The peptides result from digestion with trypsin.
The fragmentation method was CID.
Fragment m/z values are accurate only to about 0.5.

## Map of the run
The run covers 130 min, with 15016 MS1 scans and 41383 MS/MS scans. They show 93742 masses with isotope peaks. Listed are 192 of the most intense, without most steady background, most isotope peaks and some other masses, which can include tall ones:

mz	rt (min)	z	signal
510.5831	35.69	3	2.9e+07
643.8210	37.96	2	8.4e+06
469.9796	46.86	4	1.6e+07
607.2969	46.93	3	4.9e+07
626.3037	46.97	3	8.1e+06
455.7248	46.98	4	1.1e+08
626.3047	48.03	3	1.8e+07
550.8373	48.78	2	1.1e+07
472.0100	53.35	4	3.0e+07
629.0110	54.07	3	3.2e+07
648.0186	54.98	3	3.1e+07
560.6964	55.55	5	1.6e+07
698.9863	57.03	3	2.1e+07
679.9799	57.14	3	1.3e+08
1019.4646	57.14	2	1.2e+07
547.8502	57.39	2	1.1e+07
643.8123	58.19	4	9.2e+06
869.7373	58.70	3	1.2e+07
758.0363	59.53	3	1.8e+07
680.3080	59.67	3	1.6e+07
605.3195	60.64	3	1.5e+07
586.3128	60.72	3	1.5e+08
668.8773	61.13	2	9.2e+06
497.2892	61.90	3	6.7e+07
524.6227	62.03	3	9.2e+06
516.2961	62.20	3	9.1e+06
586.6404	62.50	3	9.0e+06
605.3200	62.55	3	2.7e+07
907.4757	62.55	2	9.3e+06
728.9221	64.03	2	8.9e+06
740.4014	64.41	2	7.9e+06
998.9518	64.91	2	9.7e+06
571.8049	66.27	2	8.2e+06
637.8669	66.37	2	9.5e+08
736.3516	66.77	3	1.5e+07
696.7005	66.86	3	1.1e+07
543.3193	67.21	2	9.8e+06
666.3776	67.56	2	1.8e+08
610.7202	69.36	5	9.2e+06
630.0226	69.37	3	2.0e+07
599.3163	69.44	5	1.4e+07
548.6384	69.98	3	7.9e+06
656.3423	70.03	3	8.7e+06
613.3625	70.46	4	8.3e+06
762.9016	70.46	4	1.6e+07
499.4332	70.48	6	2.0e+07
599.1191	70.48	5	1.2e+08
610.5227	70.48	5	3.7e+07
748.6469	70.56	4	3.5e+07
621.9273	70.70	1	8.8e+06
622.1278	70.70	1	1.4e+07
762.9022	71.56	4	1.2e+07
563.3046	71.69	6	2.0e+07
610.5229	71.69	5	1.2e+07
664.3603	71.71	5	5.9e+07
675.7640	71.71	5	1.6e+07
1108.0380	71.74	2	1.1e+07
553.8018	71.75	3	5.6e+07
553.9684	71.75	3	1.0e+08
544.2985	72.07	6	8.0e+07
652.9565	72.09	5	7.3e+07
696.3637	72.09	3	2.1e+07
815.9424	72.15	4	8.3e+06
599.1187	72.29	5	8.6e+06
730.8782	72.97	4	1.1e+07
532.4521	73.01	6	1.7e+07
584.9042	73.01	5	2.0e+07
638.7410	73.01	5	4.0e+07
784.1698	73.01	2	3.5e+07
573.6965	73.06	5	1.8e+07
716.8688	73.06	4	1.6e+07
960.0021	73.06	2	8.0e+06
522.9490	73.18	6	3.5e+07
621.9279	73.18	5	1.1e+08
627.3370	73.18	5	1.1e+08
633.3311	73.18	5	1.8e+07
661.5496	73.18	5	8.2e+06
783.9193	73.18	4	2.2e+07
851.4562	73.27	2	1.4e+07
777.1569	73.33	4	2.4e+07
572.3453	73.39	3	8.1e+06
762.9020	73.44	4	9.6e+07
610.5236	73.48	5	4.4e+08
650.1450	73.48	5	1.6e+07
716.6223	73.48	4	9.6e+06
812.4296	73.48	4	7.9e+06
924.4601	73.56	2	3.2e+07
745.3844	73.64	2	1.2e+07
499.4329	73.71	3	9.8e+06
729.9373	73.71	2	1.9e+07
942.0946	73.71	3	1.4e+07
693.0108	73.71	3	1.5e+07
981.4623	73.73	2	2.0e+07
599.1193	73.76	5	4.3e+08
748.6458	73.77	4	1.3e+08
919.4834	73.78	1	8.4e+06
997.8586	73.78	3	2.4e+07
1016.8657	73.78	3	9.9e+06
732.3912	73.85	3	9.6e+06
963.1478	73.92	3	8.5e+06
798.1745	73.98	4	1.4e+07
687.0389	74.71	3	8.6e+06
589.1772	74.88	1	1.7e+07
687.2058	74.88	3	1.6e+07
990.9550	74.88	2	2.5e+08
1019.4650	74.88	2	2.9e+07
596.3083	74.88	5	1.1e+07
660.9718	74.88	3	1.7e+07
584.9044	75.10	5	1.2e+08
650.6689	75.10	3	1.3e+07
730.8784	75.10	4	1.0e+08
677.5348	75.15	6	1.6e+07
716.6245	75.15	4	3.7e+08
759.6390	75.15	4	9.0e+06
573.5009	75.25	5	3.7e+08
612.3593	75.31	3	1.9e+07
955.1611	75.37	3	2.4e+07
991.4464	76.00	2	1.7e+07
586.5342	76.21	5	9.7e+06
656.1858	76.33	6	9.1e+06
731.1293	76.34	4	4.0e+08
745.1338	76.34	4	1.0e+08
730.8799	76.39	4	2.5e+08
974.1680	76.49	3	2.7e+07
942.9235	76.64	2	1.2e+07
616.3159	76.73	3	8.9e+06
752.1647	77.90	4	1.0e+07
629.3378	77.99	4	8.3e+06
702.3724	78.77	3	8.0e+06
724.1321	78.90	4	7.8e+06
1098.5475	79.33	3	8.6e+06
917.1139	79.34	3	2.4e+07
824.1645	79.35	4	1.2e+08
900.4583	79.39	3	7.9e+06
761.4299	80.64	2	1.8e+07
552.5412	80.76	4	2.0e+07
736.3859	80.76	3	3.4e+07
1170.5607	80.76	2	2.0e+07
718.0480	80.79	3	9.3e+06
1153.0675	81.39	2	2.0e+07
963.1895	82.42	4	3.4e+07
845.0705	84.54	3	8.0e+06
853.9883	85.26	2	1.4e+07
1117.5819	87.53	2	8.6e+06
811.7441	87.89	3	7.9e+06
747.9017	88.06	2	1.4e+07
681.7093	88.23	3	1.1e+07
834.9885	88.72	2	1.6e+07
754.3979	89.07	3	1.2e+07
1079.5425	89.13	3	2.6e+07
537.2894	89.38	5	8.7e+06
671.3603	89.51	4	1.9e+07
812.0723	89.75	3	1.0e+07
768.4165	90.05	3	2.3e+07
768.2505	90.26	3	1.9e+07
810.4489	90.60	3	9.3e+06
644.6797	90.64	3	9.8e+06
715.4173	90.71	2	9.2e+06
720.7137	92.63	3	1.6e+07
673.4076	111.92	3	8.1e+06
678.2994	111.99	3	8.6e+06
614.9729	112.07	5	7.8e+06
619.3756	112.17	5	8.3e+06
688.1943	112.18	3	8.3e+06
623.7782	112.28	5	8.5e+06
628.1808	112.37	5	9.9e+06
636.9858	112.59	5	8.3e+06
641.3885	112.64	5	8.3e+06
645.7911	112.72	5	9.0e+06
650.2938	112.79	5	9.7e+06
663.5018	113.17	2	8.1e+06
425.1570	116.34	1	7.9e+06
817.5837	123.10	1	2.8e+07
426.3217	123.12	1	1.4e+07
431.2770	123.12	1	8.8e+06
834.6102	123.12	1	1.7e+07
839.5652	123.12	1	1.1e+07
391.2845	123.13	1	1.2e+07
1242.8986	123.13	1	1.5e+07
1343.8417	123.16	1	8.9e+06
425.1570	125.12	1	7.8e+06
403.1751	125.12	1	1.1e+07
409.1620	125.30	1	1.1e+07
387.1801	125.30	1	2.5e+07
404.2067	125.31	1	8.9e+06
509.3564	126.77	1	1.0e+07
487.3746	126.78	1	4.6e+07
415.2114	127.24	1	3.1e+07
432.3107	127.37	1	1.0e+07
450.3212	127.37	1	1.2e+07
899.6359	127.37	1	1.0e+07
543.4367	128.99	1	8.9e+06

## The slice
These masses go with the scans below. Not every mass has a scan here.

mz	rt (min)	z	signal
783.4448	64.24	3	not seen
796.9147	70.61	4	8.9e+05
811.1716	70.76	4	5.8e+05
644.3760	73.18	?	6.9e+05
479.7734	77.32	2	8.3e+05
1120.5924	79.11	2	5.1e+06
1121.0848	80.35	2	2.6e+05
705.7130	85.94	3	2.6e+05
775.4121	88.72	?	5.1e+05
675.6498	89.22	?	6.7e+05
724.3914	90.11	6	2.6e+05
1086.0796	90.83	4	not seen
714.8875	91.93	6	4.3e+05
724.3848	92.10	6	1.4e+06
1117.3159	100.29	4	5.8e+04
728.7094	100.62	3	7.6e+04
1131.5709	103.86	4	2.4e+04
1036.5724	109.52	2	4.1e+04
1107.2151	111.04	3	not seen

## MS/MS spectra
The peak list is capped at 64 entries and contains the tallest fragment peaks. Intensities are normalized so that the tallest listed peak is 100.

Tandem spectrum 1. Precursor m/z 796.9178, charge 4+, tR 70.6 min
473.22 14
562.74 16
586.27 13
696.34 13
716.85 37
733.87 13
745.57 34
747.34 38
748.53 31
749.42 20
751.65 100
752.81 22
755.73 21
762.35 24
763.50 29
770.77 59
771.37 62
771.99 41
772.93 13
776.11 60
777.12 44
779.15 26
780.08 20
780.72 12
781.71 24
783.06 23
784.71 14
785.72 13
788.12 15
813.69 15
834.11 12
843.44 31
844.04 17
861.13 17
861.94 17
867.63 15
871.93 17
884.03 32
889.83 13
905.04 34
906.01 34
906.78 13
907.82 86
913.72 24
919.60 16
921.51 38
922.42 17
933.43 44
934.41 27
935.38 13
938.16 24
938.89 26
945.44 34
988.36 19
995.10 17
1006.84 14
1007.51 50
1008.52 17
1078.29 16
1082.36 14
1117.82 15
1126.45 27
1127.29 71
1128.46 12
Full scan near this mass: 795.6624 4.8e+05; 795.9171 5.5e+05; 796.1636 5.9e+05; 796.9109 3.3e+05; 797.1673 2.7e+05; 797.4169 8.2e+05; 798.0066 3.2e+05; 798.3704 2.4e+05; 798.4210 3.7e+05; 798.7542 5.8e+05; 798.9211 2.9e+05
Candidate peptides: {"RYGLGSLWPGSSLHTQFQFTPTHLGLQR": "probable"}
What each peak is:
- y4, 473.22
- y5, 586.27
- y8, 921.51
- y19²⁺, 1078.29
- y20²⁺, 1126.45
- y20³⁺, 751.65
- b7, 747.34
- b8, 933.43
- b19²⁺, 1082.36
- b24³⁺, 905.04
- y8+i, 922.42
- b8+i, 934.41

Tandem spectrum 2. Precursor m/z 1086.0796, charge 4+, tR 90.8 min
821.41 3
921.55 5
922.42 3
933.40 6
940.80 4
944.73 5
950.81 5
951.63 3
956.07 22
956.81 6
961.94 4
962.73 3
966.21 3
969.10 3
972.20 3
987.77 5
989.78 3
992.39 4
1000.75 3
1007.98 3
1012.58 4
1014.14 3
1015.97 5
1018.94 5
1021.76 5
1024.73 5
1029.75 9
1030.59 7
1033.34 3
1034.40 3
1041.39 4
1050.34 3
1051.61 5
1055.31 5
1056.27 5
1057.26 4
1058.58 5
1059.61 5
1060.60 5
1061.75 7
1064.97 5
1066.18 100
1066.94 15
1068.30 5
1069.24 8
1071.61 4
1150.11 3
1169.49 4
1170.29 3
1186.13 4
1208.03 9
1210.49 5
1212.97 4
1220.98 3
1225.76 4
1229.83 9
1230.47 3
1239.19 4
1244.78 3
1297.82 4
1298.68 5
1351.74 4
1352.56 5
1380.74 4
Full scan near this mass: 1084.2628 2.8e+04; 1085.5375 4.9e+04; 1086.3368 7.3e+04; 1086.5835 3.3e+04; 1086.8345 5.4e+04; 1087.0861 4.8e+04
Candidate peptides: unidentified

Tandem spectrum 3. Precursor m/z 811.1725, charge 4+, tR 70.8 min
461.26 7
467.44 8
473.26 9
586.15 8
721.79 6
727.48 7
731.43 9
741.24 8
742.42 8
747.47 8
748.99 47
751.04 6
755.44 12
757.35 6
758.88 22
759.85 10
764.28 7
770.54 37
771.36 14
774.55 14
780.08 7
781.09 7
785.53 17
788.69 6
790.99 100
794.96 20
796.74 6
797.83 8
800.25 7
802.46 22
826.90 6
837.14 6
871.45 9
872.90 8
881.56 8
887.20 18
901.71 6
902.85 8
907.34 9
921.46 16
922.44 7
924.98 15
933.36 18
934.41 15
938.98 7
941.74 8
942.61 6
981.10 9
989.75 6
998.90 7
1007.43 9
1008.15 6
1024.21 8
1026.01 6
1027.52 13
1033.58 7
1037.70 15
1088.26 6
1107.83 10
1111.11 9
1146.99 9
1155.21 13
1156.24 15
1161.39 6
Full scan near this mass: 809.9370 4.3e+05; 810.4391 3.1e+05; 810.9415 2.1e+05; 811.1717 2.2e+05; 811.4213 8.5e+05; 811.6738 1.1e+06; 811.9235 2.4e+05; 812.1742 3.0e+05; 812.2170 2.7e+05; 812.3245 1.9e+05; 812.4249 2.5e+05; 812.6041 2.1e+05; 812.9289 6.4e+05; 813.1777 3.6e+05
Candidate peptides: unidentified

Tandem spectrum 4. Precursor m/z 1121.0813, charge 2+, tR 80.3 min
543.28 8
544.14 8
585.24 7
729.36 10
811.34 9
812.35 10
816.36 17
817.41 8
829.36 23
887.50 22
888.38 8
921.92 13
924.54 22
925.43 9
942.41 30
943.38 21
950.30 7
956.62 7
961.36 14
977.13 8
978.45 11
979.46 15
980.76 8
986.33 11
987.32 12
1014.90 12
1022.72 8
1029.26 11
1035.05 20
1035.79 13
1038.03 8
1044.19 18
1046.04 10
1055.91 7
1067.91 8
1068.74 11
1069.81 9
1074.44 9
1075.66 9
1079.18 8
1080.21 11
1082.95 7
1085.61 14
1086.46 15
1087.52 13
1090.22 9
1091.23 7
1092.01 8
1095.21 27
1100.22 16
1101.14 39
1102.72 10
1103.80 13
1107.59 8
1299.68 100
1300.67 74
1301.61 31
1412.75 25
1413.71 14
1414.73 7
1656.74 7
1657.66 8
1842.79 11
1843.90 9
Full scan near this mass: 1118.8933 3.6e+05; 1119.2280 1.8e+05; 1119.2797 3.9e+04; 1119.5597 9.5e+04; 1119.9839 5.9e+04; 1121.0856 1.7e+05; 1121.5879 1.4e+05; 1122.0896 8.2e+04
Candidate peptides: {"TALIN[+0.9840]ADELPTDVASGEALLAR": "probable"}
What each peak is:
- y5, 543.28
- y7, 729.36
- y8, 816.36
- y9, 887.50
- y13, 1299.68
- y14, 1412.75
- y16, 1656.74
- y18, 1842.79
- y18²⁺, 921.92
- y19²⁺, 978.45
- y20²⁺, 1035.05
- b6, 585.24
- b8, 829.36
- b9, 942.41
- b8-H2O, 811.34
- b8-NH3, 812.35
- b9-H2O, 924.54
- y8+i, 817.41
- y9+i, 888.38
- b9+i, 943.38
- y13+i, 1300.67
- y14+i, 1413.71
- y16+i, 1657.66
- y18+i, 1843.90

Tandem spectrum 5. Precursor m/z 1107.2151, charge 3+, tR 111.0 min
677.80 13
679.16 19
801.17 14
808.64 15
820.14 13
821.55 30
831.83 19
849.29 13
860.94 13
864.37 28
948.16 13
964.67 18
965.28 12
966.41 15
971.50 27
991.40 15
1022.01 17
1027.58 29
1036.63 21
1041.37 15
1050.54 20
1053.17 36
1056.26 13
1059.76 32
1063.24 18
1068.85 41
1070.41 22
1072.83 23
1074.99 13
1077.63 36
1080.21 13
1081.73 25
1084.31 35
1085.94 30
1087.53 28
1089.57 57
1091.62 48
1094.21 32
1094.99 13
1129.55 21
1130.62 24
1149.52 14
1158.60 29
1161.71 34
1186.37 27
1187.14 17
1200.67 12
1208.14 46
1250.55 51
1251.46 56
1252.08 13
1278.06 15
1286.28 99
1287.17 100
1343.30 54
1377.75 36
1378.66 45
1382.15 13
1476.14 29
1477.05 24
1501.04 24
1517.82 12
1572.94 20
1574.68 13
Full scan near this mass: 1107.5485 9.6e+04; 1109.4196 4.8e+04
Candidate peptides: {"TAFDEAIAELDTLSEESYKDSTLIM[+15.9949]Q[+0.9840]LLR": "uncertain", "TAFDEAIAELDTLSEESYKDSTLIM[+15.9949]QLLR as its M+1 isotope": "uncertain"}
Deamidation and a 13C precursor both add about 1 Da.
What each peak is (best match):
- y9, 1091.62
- y17²⁺, 1022.01
- y18²⁺, 1072.83
- y21²⁺, 1251.46
- y23²⁺, 1343.30
- y24²⁺, 1378.66
- y26²⁺, 1501.04
- y27²⁺, 1574.68
- b21-H2O²⁺, 1149.52
- b21²⁺ or b11-H2O, 1158.60

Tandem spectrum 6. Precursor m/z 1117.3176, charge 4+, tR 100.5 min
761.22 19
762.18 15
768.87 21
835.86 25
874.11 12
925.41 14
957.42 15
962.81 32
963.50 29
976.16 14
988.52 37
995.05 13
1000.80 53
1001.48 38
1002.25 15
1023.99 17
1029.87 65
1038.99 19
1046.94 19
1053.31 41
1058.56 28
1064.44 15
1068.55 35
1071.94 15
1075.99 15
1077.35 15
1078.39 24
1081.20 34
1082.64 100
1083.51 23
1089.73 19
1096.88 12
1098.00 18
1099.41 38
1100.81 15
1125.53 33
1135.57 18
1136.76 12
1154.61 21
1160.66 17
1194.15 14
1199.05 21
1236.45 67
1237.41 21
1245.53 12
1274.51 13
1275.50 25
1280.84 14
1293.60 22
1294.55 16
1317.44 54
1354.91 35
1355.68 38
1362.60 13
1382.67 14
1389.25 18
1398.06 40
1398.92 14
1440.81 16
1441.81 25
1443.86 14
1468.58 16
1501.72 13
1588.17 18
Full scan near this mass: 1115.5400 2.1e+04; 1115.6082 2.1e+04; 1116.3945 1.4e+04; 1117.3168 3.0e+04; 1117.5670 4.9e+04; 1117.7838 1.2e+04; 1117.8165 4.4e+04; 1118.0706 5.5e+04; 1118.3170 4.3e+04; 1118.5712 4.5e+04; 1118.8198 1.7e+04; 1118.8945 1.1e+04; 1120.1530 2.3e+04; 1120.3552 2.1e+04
Candidate peptides: {"HQLLEAEMLAREDPLKDLNDLAQELISSGTFNIDQIEEK": "secure"}
What each peak is:
- y6, 761.22
- y8, 988.52
- y9, 1135.57
- y10, 1236.45
- y11, 1293.60
- y17²⁺, 976.16
- y20²⁺, 1125.53
- y28²⁺, 1588.17
- b13²⁺, 768.87
- b15²⁺, 874.11
- b25³⁺, 962.81
- b26³⁺, 1000.80
- b27³⁺, 1029.87
- b36³⁺, 1354.91
- b37³⁺, 1398.06
- y12-H2O, 1362.60
- b34³⁺ or b11-H2O, 1274.51
- y11-H2O or b11-NH3, 1275.50
- b25²⁺ or y38³⁺, 1443.86
- y9+i, 1136.76
- y10+i, 1237.41
- y11+i, 1294.55

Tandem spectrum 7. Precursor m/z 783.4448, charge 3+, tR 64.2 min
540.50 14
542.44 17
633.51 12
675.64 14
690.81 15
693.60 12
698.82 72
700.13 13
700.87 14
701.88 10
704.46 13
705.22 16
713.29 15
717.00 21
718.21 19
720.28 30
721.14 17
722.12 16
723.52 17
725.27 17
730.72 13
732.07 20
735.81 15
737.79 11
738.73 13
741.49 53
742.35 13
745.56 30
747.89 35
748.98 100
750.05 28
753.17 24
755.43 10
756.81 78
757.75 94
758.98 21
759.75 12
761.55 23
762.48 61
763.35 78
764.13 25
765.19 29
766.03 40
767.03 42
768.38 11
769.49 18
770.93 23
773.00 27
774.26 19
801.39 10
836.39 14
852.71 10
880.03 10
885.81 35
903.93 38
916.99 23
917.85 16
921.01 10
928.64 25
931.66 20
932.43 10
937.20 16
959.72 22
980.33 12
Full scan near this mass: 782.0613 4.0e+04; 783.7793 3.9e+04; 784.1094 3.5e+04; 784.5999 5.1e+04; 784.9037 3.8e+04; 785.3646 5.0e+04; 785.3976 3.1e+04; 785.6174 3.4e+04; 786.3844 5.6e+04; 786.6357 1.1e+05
Candidate peptides: no confident match

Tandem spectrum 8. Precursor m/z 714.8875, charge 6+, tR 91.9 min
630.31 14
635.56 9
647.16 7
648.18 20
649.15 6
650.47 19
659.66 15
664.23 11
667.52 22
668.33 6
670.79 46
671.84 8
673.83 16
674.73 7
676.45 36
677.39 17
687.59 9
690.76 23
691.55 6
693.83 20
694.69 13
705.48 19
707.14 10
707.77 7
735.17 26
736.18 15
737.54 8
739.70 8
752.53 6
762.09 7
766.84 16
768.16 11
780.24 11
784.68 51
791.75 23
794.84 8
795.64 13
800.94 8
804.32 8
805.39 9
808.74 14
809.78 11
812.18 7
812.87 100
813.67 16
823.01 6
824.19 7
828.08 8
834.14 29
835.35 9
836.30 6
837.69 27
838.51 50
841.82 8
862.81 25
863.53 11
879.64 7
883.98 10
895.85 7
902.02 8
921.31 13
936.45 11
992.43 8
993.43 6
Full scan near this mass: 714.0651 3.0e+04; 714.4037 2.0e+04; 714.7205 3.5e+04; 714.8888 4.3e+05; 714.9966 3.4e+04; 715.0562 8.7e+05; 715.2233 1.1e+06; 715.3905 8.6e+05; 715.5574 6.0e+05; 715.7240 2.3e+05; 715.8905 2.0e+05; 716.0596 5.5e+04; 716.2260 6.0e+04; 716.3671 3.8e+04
Candidate peptides: {"LLSHC[+57.0215]LLVTLASHHPADFTPAVHASLDKFLASVSTVLTSK": "uncertain", "LLSHC[+57.0215]LLVTLASHHPADFTPAVHASLDKFIASVSTVLTSK": "uncertain"}
I/L variants: identical fragment masses.
What each peak is (best match):
- y6, 648.18
- y7, 735.17
- y9, 921.31
- y10, 992.43
- b8, 936.45
- y6+i, 649.15
- y7+i, 736.18
- y10+i, 993.43

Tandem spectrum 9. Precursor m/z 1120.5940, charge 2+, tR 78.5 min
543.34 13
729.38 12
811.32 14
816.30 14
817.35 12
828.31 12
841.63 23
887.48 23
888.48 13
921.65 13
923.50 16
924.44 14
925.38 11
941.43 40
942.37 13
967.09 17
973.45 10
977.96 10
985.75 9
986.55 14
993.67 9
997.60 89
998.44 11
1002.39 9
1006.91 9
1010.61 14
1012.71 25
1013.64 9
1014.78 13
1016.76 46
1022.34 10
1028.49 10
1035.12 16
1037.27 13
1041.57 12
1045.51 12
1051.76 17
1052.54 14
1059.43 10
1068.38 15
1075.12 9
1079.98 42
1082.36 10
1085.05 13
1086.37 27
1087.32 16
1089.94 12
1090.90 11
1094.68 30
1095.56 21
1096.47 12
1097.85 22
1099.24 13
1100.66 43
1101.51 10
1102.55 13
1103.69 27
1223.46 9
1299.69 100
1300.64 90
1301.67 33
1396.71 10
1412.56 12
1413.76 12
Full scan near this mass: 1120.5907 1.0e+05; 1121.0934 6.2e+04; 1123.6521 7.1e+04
Against scan 4, the neutral mass is about 0.97 Da lighter. Shared peaks include scan 4's y5, y7, y8, y9, y13, y18²⁺ and y19²⁺.
Candidate peptides: {"TALINADELPTDVASGEALLAR": "probable"}
What each peak is:
- y5, 543.34
- y7, 729.38
- y8, 816.30
- y9, 887.48
- y10, 986.55
- y13, 1299.69
- y18²⁺, 921.65
- y19²⁺, 977.96
- b8, 828.31
- b9, 941.43
- b8-NH3, 811.32
- b9-H2O, 923.50
- a10, 1010.61
- y9+i, 888.48
- b9+i, 942.37
- y13+i, 1300.64

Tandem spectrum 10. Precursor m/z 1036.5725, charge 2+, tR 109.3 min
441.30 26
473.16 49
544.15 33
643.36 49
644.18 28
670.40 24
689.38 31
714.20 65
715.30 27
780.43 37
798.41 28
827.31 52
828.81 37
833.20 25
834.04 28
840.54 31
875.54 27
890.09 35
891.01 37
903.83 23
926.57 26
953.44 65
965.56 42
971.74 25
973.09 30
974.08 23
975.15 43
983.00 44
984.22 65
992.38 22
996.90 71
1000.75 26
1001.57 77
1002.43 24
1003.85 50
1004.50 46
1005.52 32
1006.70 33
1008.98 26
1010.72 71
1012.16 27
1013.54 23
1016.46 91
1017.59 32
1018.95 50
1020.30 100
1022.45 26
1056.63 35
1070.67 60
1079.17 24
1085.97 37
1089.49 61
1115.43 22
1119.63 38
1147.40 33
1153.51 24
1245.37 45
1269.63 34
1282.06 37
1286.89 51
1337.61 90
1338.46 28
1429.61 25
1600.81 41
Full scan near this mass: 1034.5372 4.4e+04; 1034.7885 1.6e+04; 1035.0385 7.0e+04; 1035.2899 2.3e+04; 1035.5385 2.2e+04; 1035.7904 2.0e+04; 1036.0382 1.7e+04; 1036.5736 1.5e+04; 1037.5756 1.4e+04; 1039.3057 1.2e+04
Candidate peptides: {"LDELQEFSAIVLAVAGLQR": "probable"}
What each peak is:
- y4, 473.16
- y5, 544.15
- y6, 643.36
- y7, 714.20
- y8, 827.31
- y9, 926.57
- b7, 875.54
- b11, 1245.37
- b13, 1429.61
- y10-NH3, 1022.45
- y7+i, 715.30

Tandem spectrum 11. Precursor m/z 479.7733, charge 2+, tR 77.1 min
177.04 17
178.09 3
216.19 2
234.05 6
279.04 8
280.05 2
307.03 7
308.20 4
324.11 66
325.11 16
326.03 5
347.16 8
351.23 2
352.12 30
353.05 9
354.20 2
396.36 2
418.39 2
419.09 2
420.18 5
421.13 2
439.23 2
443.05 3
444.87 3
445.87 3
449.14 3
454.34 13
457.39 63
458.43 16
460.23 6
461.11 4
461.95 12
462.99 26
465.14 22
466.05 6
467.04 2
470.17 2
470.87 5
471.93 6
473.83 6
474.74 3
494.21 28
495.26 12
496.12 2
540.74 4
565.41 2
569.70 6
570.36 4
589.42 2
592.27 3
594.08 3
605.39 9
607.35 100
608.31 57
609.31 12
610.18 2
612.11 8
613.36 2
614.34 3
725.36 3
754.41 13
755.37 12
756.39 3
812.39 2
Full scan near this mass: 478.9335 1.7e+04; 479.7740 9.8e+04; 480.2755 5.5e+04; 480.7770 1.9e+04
Candidate peptides: {"[+57.0215]-FFLFLSK": "probable"}
What each peak is:
- y2, 234.05
- y3, 347.16
- y4, 494.21
- y5, 607.35
- y6, 754.41
- b2, 352.12
- b3, 465.14
- b5, 725.36
- b6, 812.39
- a1, 177.04
- a2, 324.11
- b2+i, 353.05
- b3+i, 466.05
- y4+i, 495.26

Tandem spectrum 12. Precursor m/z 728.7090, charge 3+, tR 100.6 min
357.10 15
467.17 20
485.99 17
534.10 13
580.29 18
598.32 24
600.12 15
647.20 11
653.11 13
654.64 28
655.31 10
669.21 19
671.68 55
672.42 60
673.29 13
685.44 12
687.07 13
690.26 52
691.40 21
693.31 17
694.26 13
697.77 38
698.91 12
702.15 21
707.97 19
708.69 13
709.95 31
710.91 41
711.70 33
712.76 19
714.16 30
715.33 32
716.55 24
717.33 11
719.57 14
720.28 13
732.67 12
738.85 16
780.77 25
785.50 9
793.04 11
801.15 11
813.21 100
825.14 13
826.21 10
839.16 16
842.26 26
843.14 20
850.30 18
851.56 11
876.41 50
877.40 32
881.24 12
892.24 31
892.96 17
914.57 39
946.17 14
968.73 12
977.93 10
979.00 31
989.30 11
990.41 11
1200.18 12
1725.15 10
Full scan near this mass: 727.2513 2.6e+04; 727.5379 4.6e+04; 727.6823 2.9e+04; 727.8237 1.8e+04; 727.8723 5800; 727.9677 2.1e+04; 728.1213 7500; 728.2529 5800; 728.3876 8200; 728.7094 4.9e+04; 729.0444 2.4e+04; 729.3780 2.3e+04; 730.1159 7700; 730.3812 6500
Candidate peptides: {"[+42.0106]-SVQENELPQQLWPWIFK": "secure"}
What each peak is:
- y5, 690.26
- y6, 876.41
- y7, 989.30
- y10²⁺, 671.68
- y12²⁺, 793.04
- y13²⁺, 850.30
- y14²⁺, 914.57
- y15²⁺, 979.00
- b3, 357.10
- b4, 485.99
- b5, 600.12
- b7, 842.26
- b9²⁺, 534.10
- b10²⁺, 598.32
- b11²⁺, 654.64
- b15²⁺, 946.17
- b12-H2O²⁺, 738.85
- y5+i, 691.40
- y6+i, 877.40

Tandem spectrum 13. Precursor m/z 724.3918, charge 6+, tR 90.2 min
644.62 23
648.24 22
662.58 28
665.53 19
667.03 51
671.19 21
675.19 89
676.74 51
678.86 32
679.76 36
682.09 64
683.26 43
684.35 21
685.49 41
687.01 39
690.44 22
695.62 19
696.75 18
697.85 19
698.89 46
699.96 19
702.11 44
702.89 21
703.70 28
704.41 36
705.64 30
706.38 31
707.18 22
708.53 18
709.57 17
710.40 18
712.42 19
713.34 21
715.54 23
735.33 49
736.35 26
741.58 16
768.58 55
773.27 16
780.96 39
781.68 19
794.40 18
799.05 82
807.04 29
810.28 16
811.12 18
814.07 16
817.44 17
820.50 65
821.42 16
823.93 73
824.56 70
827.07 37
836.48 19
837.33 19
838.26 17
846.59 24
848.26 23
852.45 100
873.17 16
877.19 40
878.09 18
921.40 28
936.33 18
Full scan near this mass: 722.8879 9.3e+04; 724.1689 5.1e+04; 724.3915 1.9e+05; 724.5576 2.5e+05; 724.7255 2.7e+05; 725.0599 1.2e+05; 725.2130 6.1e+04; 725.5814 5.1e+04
Candidate peptides: no confident match

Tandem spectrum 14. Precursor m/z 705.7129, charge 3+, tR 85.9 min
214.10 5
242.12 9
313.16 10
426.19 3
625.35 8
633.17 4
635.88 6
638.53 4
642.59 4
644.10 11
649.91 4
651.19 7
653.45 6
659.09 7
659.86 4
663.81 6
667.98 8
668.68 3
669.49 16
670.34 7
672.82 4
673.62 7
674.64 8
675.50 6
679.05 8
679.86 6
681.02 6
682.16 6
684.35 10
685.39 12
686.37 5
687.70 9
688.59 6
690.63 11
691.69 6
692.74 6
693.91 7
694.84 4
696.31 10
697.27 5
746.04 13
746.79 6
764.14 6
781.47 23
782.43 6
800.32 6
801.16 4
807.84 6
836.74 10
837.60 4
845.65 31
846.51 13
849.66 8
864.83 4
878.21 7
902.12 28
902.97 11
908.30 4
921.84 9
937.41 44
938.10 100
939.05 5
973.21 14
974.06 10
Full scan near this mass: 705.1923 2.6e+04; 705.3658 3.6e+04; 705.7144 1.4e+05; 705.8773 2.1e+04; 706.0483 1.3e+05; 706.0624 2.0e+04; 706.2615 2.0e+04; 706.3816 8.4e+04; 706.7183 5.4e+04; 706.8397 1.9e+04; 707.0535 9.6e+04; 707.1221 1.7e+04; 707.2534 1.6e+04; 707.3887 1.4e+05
Candidate peptides: {"[+57.0215]-IAALQAFADQLIAVDHYAK": "outside chance"}
What each peak is:
- y5, 633.17
- y13²⁺, 746.04
- y14²⁺, 781.47
- y15²⁺, 845.65
- y16²⁺, 902.12
- y17²⁺, 937.41
- y18²⁺, 973.21
- b2, 242.12
- b3, 313.16
- b4, 426.19
- b6, 625.35
- a2, 214.10

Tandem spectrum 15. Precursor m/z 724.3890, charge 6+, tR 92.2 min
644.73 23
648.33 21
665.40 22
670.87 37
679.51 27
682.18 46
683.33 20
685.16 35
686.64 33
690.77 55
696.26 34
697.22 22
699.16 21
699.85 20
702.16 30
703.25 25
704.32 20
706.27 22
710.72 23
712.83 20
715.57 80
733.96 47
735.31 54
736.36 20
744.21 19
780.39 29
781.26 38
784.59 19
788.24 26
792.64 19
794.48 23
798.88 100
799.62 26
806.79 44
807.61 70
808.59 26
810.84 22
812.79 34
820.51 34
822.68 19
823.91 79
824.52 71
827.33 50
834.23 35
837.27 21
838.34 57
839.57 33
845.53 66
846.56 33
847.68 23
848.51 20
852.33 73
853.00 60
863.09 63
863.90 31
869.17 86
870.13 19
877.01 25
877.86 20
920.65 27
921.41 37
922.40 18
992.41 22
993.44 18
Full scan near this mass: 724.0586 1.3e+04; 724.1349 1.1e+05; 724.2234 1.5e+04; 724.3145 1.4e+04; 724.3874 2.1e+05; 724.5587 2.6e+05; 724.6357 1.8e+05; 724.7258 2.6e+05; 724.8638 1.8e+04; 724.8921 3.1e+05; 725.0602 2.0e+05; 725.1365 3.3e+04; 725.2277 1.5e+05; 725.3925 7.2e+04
Candidate peptides: {"[+57.0215]-LLSHC[+57.0215]LLVTLASHHPADFTPAVHASLDKFLASVSTVLTSK": "outside chance", "LLSH[+57.0215]C[+57.0215]LLVTLASHHPADFTPAVHASLDKFLASVSTVLTSK": "outside chance", "LLSH[+57.0215]C[+57.0215]LLVTLASHHPADFTPAVHASLDKFIASVSTVLTSK": "outside chance"}
What each peak is (best match):
- y6, 648.33
- y7, 735.31
- y8, 834.23
- y9, 921.41
- y10, 992.41
- b6, 781.26
- y7+i, 736.36
- y9+i, 922.40

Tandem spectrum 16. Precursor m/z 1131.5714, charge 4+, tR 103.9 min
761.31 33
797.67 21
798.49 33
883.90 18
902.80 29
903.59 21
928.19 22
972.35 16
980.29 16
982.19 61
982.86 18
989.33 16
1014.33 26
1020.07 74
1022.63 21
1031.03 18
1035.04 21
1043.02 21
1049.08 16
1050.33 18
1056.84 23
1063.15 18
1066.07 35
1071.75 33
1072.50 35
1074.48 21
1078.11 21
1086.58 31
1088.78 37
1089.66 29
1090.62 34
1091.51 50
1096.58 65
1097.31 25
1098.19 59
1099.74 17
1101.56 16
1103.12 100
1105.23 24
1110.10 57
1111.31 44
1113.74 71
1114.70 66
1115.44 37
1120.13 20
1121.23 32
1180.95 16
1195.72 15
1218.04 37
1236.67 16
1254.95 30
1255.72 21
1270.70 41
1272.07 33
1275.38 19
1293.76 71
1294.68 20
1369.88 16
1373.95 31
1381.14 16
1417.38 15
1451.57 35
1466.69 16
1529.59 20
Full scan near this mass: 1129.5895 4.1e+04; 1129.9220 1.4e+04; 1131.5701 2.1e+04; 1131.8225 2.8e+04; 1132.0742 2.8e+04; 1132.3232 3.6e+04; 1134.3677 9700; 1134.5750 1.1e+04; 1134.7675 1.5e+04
Candidate peptides: {"[+57.0215]-HQLLEAEMLAREDPLKDLNDLAQELISSGTFNIDQIEEK": "outside chance"}
What each peak is:
- y6, 761.31
- y10, 1236.67
- y11, 1293.76
- y25²⁺, 1417.38
- b13²⁺, 797.67
- b36³⁺, 1373.95
- y11+i, 1294.68

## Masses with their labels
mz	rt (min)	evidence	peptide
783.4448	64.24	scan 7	not assigned
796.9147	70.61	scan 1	RYGLGSLWPGSSLHTQFQFTPTHLGLQR
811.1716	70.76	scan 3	not assigned
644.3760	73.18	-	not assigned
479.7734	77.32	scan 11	[+57.0215]-FFLFLSK
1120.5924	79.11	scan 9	TALINADELPTDVASGEALLAR
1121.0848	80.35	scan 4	TALIN[+0.9840]ADELPTDVASGEALLAR
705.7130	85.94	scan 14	[+57.0215]-IAALQAFADQLIAVDHYAK (only a guess)
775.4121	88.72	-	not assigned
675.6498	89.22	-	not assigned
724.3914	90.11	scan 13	not assigned
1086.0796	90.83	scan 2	not assigned
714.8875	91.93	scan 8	LLSHC[+57.0215]LLVTLASHHPADFTPAVHASLDKFLASVSTVLTSK (I or L uncertain)
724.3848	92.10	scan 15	[+57.0215]-LLSHC[+57.0215]LLVTLASHHPADFTPAVHASLDKFLASVSTVLTSK (only a guess)
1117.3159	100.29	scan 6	HQLLEAEMLAREDPLKDLNDLAQELISSGTFNIDQIEEK
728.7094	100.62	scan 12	[+42.0106]-SVQENELPQQLWPWIFK
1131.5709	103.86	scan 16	[+57.0215]-HQLLEAEMLAREDPLKDLNDLAQELISSGTFNIDQIEEK (only a guess)
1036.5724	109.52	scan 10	LDELQEFSAIVLAVAGLQR
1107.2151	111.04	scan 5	TAFDEAIAELDTLSEESYKDSTLIM[+15.9949]Q[+0.9840]LLR (uncertain)